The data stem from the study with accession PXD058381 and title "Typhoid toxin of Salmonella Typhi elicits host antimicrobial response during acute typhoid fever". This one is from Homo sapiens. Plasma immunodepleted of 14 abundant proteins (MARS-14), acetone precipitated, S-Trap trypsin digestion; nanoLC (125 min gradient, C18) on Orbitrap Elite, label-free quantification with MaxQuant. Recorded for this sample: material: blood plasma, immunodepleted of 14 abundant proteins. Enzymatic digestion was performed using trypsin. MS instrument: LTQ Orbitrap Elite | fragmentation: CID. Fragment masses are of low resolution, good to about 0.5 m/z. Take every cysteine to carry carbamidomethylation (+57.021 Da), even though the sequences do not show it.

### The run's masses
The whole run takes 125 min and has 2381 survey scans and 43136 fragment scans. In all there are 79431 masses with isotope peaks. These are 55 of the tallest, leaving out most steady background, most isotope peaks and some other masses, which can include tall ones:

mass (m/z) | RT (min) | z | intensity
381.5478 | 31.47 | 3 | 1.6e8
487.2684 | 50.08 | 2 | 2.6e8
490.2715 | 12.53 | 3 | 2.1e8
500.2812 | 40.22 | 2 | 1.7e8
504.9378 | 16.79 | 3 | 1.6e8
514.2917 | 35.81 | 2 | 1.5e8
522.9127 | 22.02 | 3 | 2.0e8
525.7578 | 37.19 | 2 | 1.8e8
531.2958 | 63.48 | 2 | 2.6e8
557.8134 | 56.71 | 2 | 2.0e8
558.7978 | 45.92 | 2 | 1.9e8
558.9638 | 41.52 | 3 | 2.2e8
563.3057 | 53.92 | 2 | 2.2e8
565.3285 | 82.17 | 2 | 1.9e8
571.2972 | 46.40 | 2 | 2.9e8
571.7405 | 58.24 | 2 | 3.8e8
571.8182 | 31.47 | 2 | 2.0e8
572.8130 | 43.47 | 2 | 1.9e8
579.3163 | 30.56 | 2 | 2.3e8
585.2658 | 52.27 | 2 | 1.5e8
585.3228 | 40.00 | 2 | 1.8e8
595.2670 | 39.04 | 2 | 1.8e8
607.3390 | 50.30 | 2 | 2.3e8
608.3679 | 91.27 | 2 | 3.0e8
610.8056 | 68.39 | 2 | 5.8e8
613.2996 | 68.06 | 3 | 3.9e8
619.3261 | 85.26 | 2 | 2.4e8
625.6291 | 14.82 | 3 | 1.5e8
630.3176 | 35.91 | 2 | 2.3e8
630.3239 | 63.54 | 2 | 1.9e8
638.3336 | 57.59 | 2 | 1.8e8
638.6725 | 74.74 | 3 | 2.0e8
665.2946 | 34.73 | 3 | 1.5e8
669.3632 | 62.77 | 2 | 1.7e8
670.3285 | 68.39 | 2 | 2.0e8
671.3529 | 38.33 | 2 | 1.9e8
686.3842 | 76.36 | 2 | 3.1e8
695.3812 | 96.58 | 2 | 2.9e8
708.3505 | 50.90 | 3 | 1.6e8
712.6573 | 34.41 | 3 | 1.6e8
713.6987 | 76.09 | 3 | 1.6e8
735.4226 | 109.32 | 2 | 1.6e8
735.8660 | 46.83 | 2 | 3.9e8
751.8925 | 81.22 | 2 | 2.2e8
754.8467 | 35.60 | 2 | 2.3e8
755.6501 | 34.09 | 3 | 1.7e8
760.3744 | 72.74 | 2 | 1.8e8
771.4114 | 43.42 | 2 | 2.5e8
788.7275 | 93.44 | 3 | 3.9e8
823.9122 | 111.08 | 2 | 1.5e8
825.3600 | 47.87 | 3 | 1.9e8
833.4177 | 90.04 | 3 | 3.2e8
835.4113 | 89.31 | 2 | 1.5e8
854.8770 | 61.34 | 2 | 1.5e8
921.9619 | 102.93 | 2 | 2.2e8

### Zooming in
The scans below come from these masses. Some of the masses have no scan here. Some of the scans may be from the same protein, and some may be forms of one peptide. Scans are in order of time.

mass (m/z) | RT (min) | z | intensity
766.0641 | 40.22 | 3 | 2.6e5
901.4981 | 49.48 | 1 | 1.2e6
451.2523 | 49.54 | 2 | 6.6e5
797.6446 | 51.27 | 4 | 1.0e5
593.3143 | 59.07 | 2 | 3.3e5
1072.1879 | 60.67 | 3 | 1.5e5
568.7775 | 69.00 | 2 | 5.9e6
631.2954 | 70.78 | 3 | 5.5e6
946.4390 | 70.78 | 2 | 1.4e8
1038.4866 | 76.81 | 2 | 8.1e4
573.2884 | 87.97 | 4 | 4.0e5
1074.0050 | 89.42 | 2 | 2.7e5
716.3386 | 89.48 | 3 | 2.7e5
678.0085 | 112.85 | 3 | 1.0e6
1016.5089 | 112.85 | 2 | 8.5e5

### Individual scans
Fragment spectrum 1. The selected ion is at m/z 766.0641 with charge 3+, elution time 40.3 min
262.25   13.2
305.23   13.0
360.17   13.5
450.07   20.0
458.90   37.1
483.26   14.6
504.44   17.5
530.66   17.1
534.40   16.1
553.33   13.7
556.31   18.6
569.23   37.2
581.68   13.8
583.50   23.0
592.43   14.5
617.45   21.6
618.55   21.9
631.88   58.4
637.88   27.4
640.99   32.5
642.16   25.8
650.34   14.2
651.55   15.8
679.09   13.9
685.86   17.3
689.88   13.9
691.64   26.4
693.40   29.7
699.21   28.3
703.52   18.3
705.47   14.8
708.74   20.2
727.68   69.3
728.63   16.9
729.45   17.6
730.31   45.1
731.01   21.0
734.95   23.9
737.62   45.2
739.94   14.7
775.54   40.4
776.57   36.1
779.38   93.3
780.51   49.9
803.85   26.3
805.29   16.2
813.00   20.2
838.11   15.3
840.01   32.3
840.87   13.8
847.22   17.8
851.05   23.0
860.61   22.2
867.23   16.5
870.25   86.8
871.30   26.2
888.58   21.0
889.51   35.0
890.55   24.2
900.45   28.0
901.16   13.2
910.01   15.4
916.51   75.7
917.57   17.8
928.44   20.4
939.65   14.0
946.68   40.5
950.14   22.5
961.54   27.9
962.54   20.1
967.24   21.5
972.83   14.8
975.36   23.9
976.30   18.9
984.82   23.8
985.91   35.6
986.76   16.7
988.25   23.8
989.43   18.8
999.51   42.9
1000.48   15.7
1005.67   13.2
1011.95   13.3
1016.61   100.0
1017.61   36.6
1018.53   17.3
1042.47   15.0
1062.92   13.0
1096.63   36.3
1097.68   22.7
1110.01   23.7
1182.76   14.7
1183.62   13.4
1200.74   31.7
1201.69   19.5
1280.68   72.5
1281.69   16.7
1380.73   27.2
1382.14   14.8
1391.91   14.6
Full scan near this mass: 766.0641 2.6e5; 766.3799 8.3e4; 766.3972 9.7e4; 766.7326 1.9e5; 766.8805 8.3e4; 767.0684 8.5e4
Ion assignments:
y7 779.38
y8 916.51
y8++ 458.90
y9 999.51
y10 1096.63
y12 1280.68
y12++ 640.99
y18++ 946.68
b4 504.44
b5 617.45
b7 775.54
b8 888.58
b9 1016.61
b11 1200.74
b11-H2O 1182.76
a8 860.61
y7 iso1 780.51
y8 iso1 917.57
y9 iso1 1000.48
b9 iso1 1017.61
y10 iso1 1097.68
b11 iso1 1201.69
y12 iso1 1281.69
Best match: RTFVLSALQPSPT[Dehydrated]HSSSNTQR (medium); alternatively RTFVLSALQPS[Dehydrated]PTHSSSNTQR (very low)
Protein: Inter-alpha-trypsin inhibitor heavy chain H1 (ITIH1, P19827)

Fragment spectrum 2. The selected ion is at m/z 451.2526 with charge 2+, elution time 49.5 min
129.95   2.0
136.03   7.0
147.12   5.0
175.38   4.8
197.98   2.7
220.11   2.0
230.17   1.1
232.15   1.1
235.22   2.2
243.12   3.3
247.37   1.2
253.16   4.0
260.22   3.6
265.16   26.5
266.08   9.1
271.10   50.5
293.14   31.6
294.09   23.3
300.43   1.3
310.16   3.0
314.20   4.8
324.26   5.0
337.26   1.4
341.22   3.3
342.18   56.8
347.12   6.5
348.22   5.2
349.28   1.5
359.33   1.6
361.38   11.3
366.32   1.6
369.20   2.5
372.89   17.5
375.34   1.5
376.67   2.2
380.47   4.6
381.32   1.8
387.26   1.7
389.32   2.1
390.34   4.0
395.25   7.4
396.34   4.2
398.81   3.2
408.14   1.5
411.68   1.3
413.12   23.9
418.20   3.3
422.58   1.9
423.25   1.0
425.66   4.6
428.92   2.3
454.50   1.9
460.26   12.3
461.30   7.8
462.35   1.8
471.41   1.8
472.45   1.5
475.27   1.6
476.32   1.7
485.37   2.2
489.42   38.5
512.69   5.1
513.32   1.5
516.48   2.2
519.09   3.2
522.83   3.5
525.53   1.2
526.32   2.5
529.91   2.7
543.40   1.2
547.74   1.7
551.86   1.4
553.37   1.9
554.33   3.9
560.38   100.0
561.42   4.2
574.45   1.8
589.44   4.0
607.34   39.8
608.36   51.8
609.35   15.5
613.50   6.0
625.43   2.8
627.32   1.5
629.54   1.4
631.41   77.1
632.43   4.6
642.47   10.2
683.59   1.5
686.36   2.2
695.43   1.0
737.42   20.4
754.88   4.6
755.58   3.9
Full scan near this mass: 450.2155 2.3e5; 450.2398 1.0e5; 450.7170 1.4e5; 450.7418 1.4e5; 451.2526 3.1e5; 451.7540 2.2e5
Ion assignments:
y1 147.12
y2 260.22
y3 361.38
y4 489.42
y5 560.38
y6 631.41
y7++ 372.89
b2 271.10
b3 342.18
b4 413.12
b6 642.47
y6-H2O 613.50
b2-H2O 253.16
b3-H2O 324.26
b4-H2O 395.25
b7-H2O 737.42
a3 314.20
y5 iso1 561.42
y6 iso1 632.43
Best match: [Formyl]-ELAAQTIK (fairly high)
Protein: Inter-alpha-trypsin inhibitor heavy chain H1 (ITIH1, P19827)

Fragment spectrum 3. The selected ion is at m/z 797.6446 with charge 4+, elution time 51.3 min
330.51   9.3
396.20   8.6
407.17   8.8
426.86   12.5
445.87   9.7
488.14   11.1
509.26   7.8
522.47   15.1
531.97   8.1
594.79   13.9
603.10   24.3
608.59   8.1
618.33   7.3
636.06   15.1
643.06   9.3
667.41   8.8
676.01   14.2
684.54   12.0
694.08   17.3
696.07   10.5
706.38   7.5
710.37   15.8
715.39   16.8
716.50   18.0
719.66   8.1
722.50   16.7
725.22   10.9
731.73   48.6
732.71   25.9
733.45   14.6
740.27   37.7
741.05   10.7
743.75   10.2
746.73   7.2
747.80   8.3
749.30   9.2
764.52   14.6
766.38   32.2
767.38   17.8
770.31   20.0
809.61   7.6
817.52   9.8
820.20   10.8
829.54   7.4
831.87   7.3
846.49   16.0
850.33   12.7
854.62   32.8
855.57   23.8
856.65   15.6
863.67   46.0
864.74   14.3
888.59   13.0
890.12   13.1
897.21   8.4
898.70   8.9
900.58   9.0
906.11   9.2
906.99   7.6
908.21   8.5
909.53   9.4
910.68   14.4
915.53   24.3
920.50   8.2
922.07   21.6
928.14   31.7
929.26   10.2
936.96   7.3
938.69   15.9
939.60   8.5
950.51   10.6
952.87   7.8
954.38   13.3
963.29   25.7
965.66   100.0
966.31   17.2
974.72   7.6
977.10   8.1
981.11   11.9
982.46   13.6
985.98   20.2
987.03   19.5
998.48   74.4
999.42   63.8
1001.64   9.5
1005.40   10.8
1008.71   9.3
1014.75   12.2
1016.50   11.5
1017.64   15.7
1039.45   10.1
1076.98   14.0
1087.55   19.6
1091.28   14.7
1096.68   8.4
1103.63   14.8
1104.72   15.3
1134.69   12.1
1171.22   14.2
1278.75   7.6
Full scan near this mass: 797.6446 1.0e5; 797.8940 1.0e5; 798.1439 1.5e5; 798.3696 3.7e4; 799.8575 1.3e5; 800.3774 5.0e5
Ion assignments:
y4 488.14
y6 715.39
y8 915.53
y9 1016.50
y9++ 509.26
y10 1103.63
y13++ 731.73
y26+++ 998.48
b4 407.17
b6 710.37
b12++ 676.01
b13++ 740.27
b15++ 863.67
b15-H2O++ or y15++ 854.62
Best match: GHVLFRPTVSQQQSCPTCSTSLLNGHFK via the M+1 peak (medium); alternatively GHVLFRPTVSQQQSCPTCSTSLLN[Deamidated]GHFK (very low)
Protein: Inter-alpha-trypsin inhibitor heavy chain H1 (ITIH1, P19827)

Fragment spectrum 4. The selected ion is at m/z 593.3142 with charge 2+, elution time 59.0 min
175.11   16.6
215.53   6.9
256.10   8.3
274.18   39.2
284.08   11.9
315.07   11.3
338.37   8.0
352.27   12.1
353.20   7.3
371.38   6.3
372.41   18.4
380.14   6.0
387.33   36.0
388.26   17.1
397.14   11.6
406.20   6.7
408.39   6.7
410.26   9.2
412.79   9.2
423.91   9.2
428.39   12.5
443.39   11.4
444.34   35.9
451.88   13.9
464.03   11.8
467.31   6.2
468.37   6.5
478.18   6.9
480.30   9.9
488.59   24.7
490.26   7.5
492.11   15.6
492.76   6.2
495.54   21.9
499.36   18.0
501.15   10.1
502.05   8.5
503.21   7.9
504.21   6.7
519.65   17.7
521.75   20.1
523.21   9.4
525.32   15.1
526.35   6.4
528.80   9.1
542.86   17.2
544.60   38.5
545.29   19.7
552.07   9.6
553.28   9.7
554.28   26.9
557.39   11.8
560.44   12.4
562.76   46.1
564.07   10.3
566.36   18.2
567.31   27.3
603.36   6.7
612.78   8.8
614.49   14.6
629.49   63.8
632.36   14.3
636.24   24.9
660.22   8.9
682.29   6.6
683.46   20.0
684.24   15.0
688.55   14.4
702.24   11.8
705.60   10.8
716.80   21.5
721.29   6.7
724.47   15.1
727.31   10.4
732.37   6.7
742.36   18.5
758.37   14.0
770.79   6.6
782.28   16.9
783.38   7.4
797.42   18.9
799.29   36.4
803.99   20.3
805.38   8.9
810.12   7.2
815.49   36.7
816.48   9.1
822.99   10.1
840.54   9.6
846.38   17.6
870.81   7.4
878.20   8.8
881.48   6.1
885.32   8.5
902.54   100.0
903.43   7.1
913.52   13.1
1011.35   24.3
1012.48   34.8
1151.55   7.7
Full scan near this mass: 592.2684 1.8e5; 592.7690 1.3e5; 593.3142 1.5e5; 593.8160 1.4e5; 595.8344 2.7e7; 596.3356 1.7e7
Ion assignments:
y1 175.11
y2 274.18
y3 387.33
y4 444.34
y6 629.49
y7 758.37
y8 815.49
y8++ 408.39
y9 902.54
y9++ 451.88
b3 284.08
b5 428.39
b6 557.39
b8 742.36
b9 799.29
y8-H2O 797.42
b5-H2O 410.26
y8 iso1 816.48
y9 iso1 903.43
Best match: [Formyl]-AAISGENAGLVR (fairly high)
Protein: Inter-alpha-trypsin inhibitor heavy chain H1 (ITIH1, P19827)

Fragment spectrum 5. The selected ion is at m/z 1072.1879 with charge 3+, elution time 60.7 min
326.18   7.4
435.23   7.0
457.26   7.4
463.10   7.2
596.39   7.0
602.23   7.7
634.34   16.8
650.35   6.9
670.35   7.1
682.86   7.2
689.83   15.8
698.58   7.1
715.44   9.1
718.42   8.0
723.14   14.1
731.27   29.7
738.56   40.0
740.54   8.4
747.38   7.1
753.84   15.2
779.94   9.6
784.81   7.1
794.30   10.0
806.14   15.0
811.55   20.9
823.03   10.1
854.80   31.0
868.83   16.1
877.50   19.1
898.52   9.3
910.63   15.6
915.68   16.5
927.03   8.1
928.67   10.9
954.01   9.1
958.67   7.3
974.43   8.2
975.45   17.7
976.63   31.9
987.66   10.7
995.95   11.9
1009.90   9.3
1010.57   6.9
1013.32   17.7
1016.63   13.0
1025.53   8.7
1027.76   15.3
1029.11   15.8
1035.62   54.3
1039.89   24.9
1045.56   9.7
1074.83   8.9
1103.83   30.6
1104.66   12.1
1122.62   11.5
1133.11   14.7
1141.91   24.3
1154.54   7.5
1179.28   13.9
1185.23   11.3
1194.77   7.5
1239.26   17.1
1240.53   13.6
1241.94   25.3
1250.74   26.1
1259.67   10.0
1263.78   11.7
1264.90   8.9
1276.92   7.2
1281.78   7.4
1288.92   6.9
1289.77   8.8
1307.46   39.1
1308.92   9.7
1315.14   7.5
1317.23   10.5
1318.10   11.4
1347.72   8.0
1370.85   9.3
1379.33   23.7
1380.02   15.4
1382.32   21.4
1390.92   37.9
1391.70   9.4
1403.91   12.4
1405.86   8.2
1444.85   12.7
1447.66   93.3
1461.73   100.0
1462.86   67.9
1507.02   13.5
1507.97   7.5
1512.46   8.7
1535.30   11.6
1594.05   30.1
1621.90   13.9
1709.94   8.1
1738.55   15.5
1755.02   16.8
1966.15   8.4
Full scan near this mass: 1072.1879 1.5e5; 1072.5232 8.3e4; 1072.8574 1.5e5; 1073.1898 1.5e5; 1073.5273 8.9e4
Ion assignments:
y5 602.23
y6 715.44
y8 915.68
y9 1016.63
y10 1103.83
y11 1263.78
y12++ 682.86
y13 1461.73
y14 1621.90
y15++ 854.80
y21+++ 794.30
y22++ 1239.26
y23++ 1317.23
y24++ 1390.92
y25++ 1447.66
b4 435.23
b6 738.56
b9 1035.62
b10 1122.62
b13 1507.02
b14 1594.05
b15++ 877.50
b17++ 976.63
b23++ 1307.46
y8-NH3 898.52
y12-NH3 1347.72
y13-NH3 1444.85
b21-H2O++ 1185.23
y14++ or y7-NH3 811.55
b11 or b22++ 1250.74
y11 iso1 1264.90
y13 iso1 1462.86
b13 iso1 1507.97
Best match: [Formyl]-GHVLFRPTVSQQQSCPTCSTSLLNGHFK (fairly high)
Protein: Inter-alpha-trypsin inhibitor heavy chain H1 (ITIH1, P19827)

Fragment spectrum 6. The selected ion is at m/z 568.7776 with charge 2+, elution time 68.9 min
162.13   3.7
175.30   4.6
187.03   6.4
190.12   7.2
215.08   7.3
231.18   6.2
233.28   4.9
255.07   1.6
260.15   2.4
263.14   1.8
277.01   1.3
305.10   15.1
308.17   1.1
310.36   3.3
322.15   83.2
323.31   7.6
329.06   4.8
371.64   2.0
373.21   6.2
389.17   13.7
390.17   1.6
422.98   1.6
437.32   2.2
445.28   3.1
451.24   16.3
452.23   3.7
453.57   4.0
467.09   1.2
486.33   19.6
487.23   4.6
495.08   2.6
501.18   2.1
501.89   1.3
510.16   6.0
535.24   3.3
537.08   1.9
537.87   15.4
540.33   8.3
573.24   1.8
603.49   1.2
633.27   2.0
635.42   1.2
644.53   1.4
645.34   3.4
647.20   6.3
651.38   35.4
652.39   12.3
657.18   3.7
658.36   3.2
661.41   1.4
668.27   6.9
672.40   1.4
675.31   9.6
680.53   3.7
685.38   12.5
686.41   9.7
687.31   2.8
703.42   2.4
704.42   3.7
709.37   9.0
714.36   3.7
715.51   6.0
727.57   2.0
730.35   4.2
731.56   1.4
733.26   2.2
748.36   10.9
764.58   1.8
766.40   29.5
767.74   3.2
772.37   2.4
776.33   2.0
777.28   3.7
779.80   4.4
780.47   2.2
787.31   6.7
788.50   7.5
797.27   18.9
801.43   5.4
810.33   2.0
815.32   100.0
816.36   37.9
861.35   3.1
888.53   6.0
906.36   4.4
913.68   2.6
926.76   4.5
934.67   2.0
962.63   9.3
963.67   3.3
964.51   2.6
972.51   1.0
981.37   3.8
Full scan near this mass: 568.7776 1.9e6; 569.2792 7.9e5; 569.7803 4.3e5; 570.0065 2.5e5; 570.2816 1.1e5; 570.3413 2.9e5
Ion assignments:
y1 175.30
y2 322.15
y3 451.24
y5 651.38
y6 766.40
b1 215.08
b3 486.33
b6 815.32
b7 962.63
y2-NH3 305.10
y6-H2O 748.36
b5-H2O 668.27
b6-H2O 797.27
a1 187.03
y3 iso1 452.23
b3 iso1 487.23
y5 iso1 652.39
b6 iso1 816.36
b7 iso1 963.67
Best match: [Formyl]-WRDSLEFR (fairly high)
Protein: Alpha-1-antichymotrypsin (SERPINA3, P01011)

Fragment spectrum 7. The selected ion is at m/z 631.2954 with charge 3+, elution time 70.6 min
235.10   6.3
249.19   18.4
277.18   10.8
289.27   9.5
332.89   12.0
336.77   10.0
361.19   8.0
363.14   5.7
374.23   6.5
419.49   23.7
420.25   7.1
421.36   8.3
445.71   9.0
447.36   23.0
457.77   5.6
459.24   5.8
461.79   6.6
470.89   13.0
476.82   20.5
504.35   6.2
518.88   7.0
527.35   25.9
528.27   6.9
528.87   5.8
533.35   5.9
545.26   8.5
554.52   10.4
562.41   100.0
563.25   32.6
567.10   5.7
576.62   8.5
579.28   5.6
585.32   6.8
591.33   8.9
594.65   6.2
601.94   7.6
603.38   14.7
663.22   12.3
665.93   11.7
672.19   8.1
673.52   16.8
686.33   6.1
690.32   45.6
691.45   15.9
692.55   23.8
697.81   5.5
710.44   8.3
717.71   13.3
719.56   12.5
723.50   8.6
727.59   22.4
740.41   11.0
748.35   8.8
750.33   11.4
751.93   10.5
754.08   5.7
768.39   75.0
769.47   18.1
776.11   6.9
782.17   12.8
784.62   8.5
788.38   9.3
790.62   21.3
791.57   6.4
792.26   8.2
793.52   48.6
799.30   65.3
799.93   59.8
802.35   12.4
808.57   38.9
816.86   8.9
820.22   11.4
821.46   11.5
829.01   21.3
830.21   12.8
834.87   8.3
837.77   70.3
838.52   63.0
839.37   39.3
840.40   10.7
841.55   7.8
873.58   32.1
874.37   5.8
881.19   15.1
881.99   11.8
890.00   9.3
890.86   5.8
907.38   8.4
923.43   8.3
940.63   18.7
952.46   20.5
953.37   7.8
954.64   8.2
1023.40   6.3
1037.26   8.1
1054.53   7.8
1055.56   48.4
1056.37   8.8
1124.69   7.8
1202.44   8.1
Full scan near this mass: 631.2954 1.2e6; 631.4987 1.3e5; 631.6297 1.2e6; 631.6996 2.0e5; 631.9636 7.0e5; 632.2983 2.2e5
Ion assignments:
y3 289.27
y5 447.36
y6 562.41
y7 690.32
y8++ 419.49
y9 952.46
y9++ 476.82
y10++ 527.35
y11 1124.69
y13++ 672.19
y16++ 808.57
y17++ 890.00
b2 277.18
b4 421.36
b7 768.39
b9 940.63
b9++ 470.89
b10 1055.56
b11 1202.44
b11++ 601.94
b12++ 665.93
b13++ 723.50
b15++ 802.35
b17++ 873.58
b6-H2O 603.38
b8-H2O 821.46
b9-H2O++ 461.79
b15-H2O++ 793.52
a2 249.19
b16++ or y8 837.77
y6 iso1 563.25
y7 iso1 691.45
b7 iso1 769.47
y9 iso1 953.37
b10 iso1 1056.37
Best match: LYGSEAFATDFQDSAAAK (high)
Protein: Alpha-1-antichymotrypsin (SERPINA3, P01011)

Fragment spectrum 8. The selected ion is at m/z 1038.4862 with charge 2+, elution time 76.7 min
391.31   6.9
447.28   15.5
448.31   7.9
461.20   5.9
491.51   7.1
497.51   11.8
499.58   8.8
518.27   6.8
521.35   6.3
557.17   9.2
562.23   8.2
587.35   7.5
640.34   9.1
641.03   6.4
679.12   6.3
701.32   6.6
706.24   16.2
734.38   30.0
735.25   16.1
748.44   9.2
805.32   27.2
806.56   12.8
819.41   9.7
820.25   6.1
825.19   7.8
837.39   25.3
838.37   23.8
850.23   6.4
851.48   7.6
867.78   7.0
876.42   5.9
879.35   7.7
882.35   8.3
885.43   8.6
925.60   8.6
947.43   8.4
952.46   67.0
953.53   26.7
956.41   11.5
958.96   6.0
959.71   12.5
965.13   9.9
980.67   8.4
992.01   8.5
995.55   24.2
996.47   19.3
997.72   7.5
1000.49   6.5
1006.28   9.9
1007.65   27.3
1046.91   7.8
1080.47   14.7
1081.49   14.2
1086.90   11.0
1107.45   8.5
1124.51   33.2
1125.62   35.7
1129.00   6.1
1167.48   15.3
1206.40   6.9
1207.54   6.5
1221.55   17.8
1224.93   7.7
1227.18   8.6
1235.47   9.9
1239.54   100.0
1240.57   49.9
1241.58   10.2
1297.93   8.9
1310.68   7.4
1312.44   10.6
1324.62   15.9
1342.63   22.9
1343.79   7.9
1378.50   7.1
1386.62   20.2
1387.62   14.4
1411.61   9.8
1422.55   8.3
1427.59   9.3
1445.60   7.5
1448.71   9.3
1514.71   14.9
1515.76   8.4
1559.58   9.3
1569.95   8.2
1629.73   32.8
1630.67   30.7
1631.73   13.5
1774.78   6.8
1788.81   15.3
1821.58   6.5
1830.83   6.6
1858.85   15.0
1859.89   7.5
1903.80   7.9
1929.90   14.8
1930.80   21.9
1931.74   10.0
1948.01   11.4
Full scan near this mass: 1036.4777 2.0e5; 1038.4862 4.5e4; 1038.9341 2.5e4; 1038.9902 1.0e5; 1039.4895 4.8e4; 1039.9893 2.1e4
Against scan 7, this peptide measures about 184.09 Da heavier. The peaks in common include scan 7's y5, y6 and y11. Moved by the same mass: scan 7's b2 to 461.20 (b3 here), b10 to 1239.54 (b11 here), b11 to 1386.62 (b12 here).
Ion assignments:
y5 447.28
y6 562.23
y8 837.39
y11 1124.51
y13 1342.63
b3 461.20
b4 518.27
b6 734.38
b7 805.32
b11 1239.54
b12 1386.62
b13 1514.71
b14 1629.73
b17 1858.85
b18 1929.90
y8-H2O 819.41
y13-H2O 1324.62
b5-H2O 587.35
b11-H2O 1221.55
a17 1830.83
y9 or b8 952.46
y11-NH3 or b10-NH3 1107.45
b6 iso1 735.25
y8-H2O iso1 820.25
b11 iso1 1240.57
y13 iso1 1343.79
b12 iso1 1387.62
b13 iso1 1515.76
b14 iso1 1630.67
b17 iso1 1859.89
Best match: [Formyl]-RLYGSEAFATDFQDSAAAK (medium)
Protein: Alpha-1-antichymotrypsin (SERPINA3, P01011), if the peptide is right

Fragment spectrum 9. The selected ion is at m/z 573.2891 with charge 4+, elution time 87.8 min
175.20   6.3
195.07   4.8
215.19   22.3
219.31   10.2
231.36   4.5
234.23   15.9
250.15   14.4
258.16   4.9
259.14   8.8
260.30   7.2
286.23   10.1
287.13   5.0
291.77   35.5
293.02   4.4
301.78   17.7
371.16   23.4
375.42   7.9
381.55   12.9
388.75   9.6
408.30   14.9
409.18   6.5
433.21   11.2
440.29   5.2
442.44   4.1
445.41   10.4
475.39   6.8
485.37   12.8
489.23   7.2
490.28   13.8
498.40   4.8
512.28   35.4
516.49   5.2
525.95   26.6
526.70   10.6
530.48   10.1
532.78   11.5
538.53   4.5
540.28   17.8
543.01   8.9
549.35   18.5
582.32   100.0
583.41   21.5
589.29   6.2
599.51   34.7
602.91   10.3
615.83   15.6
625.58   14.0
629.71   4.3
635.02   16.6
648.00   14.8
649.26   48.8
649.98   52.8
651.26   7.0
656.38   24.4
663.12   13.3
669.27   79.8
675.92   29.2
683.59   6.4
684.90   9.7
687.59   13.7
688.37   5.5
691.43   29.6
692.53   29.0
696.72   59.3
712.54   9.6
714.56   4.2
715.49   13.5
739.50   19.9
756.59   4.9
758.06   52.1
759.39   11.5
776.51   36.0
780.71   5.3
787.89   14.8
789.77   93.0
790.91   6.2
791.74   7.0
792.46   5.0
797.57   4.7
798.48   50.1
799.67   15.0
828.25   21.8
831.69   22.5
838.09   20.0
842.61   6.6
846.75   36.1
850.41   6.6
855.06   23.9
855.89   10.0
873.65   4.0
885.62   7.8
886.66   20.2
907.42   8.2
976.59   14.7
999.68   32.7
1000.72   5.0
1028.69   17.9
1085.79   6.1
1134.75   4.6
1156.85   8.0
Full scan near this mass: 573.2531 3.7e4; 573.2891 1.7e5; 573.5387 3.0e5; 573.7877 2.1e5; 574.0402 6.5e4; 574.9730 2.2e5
Ion assignments:
y1 175.20
y3 485.37
y4 582.32
y4++ 291.77
y10++ 649.26
y12++ 758.06
y13++ 831.69
y16+++ 669.27
b2 286.23
b3 433.21
b6 776.51
b7 907.42
b11++ 691.43
b13++ 798.48
b13+++ 532.78
b14++ 855.06
b15+++ 602.91
a2 258.16
y4 iso1 583.41
Best match: WVM[Oxidation]VPM[Oxidation]MSLHHLTIPYFR (fairly high)
Protein: Alpha-1-antichymotrypsin (SERPINA3, P01011)

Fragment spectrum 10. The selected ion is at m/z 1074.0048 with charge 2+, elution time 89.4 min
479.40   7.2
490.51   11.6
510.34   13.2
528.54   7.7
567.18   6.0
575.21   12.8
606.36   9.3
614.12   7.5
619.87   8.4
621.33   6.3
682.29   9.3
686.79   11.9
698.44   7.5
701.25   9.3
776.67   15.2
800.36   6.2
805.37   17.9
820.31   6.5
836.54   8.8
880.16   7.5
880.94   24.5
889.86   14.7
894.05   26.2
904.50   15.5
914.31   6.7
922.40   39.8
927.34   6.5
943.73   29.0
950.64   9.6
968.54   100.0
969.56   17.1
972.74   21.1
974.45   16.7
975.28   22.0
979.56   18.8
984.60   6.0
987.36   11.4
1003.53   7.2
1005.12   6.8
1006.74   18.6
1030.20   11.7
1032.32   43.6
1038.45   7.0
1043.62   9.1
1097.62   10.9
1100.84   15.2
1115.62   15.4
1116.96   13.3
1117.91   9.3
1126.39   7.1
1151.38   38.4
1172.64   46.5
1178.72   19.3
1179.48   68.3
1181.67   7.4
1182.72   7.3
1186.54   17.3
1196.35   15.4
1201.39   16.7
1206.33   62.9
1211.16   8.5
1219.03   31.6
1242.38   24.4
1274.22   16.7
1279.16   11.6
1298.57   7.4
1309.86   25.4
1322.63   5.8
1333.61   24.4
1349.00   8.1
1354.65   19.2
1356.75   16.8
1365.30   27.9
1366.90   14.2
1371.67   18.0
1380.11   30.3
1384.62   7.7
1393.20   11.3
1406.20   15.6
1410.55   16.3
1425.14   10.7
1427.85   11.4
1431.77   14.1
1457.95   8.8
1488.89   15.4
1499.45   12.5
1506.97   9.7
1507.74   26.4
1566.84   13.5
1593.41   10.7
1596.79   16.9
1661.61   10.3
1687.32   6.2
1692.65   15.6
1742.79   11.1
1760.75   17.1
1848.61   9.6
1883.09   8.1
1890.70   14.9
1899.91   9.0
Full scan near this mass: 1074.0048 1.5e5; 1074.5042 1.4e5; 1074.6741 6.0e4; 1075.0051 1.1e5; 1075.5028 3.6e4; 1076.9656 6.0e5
Ion assignments:
y4 490.51
y9 968.54
y10 1115.62
y11 1172.64
y12 1309.86
y13 1366.90
y16++ 894.05
y17++ 922.40
b5 621.33
b8 975.28
b9 1032.32
b10 1179.48
b12 1333.61
b17 1899.91
y10-H2O 1097.62
b7-H2O 820.31
b17++ or y9-H2O 950.64
y9 iso1 969.56
Best match: [Formyl]-QFGPYCGHGFPGPLNIETK (fairly high)
Protein: Complement C1s subcomponent (C1S, P09871)

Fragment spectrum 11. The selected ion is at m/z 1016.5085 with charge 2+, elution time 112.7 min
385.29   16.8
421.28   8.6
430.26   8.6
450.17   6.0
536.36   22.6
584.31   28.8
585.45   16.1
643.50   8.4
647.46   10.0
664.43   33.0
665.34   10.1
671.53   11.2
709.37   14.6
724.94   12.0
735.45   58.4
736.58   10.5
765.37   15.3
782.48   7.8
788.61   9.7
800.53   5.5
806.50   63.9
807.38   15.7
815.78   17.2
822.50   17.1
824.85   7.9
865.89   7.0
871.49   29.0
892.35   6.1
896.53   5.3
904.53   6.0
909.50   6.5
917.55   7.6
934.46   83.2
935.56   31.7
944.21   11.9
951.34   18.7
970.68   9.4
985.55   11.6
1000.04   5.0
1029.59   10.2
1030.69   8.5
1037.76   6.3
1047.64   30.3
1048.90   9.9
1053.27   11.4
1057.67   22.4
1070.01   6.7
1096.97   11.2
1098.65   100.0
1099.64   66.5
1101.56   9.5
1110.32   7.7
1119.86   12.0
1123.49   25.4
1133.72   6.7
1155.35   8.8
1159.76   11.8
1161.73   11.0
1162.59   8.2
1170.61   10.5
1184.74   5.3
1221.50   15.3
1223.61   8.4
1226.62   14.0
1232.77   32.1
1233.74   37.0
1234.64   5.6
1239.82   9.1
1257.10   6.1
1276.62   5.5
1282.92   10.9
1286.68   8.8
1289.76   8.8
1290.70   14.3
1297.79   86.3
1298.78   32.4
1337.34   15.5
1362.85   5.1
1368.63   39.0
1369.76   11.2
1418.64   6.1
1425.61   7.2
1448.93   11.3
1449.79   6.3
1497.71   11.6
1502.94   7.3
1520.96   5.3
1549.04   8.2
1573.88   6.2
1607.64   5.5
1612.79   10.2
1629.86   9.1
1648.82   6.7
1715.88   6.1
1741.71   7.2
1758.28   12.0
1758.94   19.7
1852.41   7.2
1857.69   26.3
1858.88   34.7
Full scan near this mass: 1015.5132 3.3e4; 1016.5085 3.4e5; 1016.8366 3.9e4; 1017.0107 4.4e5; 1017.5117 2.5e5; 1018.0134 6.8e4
Ion assignments:
y3 421.28
y4 536.36
y5 664.43
y6 735.45
y7 806.50
y8 934.46
y9 1047.64
y10 1161.73
y11 1232.77
y13 1448.93
y13++ 724.94
b4 385.29
b6 584.31
b7 671.53
b8 800.53
b9 871.49
b10 985.55
b11 1098.65
b12 1226.62
b13 1297.79
b14 1368.63
b17 1758.94
y5-NH3 647.46
y8-NH3 917.55
y9-H2O 1029.59
y14-NH3 1502.94
y15-H2O 1629.86
b8-H2O 782.48
a7 643.50
y5 iso1 665.34
y6 iso1 736.58
y7 iso1 807.38
y8 iso1 935.56
y9-H2O iso1 1030.69
b11 iso1 1099.64
y10 iso1 1162.59
b13 iso1 1298.78
b14 iso1 1369.76
y13 iso1 1449.79
Best match: [Formyl]-GSLVQASEANLQAAQDFVR (fairly high)
Protein: Inter-alpha-trypsin inhibitor heavy chain H1 (ITIH1, P19827)

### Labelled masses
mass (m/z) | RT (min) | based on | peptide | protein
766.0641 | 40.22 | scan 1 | RTFVLSALQPSPT[Dehydrated]HSSSNTQR (site uncertain) | ITIH1
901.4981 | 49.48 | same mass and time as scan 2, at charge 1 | [Formyl]-ELAAQTIK | ITIH1
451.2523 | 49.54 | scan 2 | [Formyl]-ELAAQTIK | ITIH1
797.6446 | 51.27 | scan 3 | GHVLFRPTVSQQQSCPTCSTSLLNGHFK via the M+1 peak (modification uncertain) | ITIH1
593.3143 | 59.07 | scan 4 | [Formyl]-AAISGENAGLVR | ITIH1
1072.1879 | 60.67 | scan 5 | [Formyl]-GHVLFRPTVSQQQSCPTCSTSLLNGHFK | ITIH1
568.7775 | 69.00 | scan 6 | [Formyl]-WRDSLEFR | SERPINA3
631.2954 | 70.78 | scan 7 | LYGSEAFATDFQDSAAAK | SERPINA3
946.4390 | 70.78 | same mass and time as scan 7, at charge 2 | LYGSEAFATDFQDSAAAK | SERPINA3
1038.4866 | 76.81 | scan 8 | [Formyl]-RLYGSEAFATDFQDSAAAK (uncertain) | SERPINA3, if the peptide is right
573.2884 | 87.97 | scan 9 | WVM[Oxidation]VPM[Oxidation]MSLHHLTIPYFR | SERPINA3
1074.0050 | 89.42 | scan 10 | [Formyl]-QFGPYCGHGFPGPLNIETK | C1S
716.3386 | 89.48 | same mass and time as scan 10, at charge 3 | [Formyl]-QFGPYCGHGFPGPLNIETK | C1S
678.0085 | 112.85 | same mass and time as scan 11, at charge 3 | [Formyl]-GSLVQASEANLQAAQDFVR | ITIH1
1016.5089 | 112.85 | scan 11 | [Formyl]-GSLVQASEANLQAAQDFVR | ITIH1

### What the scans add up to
- Scans 1, 2, 3, 4, 5 and 11: 5 peptides of Inter-alpha-trypsin inhibitor heavy chain H1 (ITIH1, P19827). These scans cover residues 126-137, 215-222, 230-257, 342-360 and 641-661 of its 911 residues.
- Scans 6, 7 and 9: 3 peptides of Alpha-1-antichymotrypsin (SERPINA3, P01011). These scans cover residues 160-177, 238-255 and 299-306 of its 423 residues. Scan 8 may belong here too.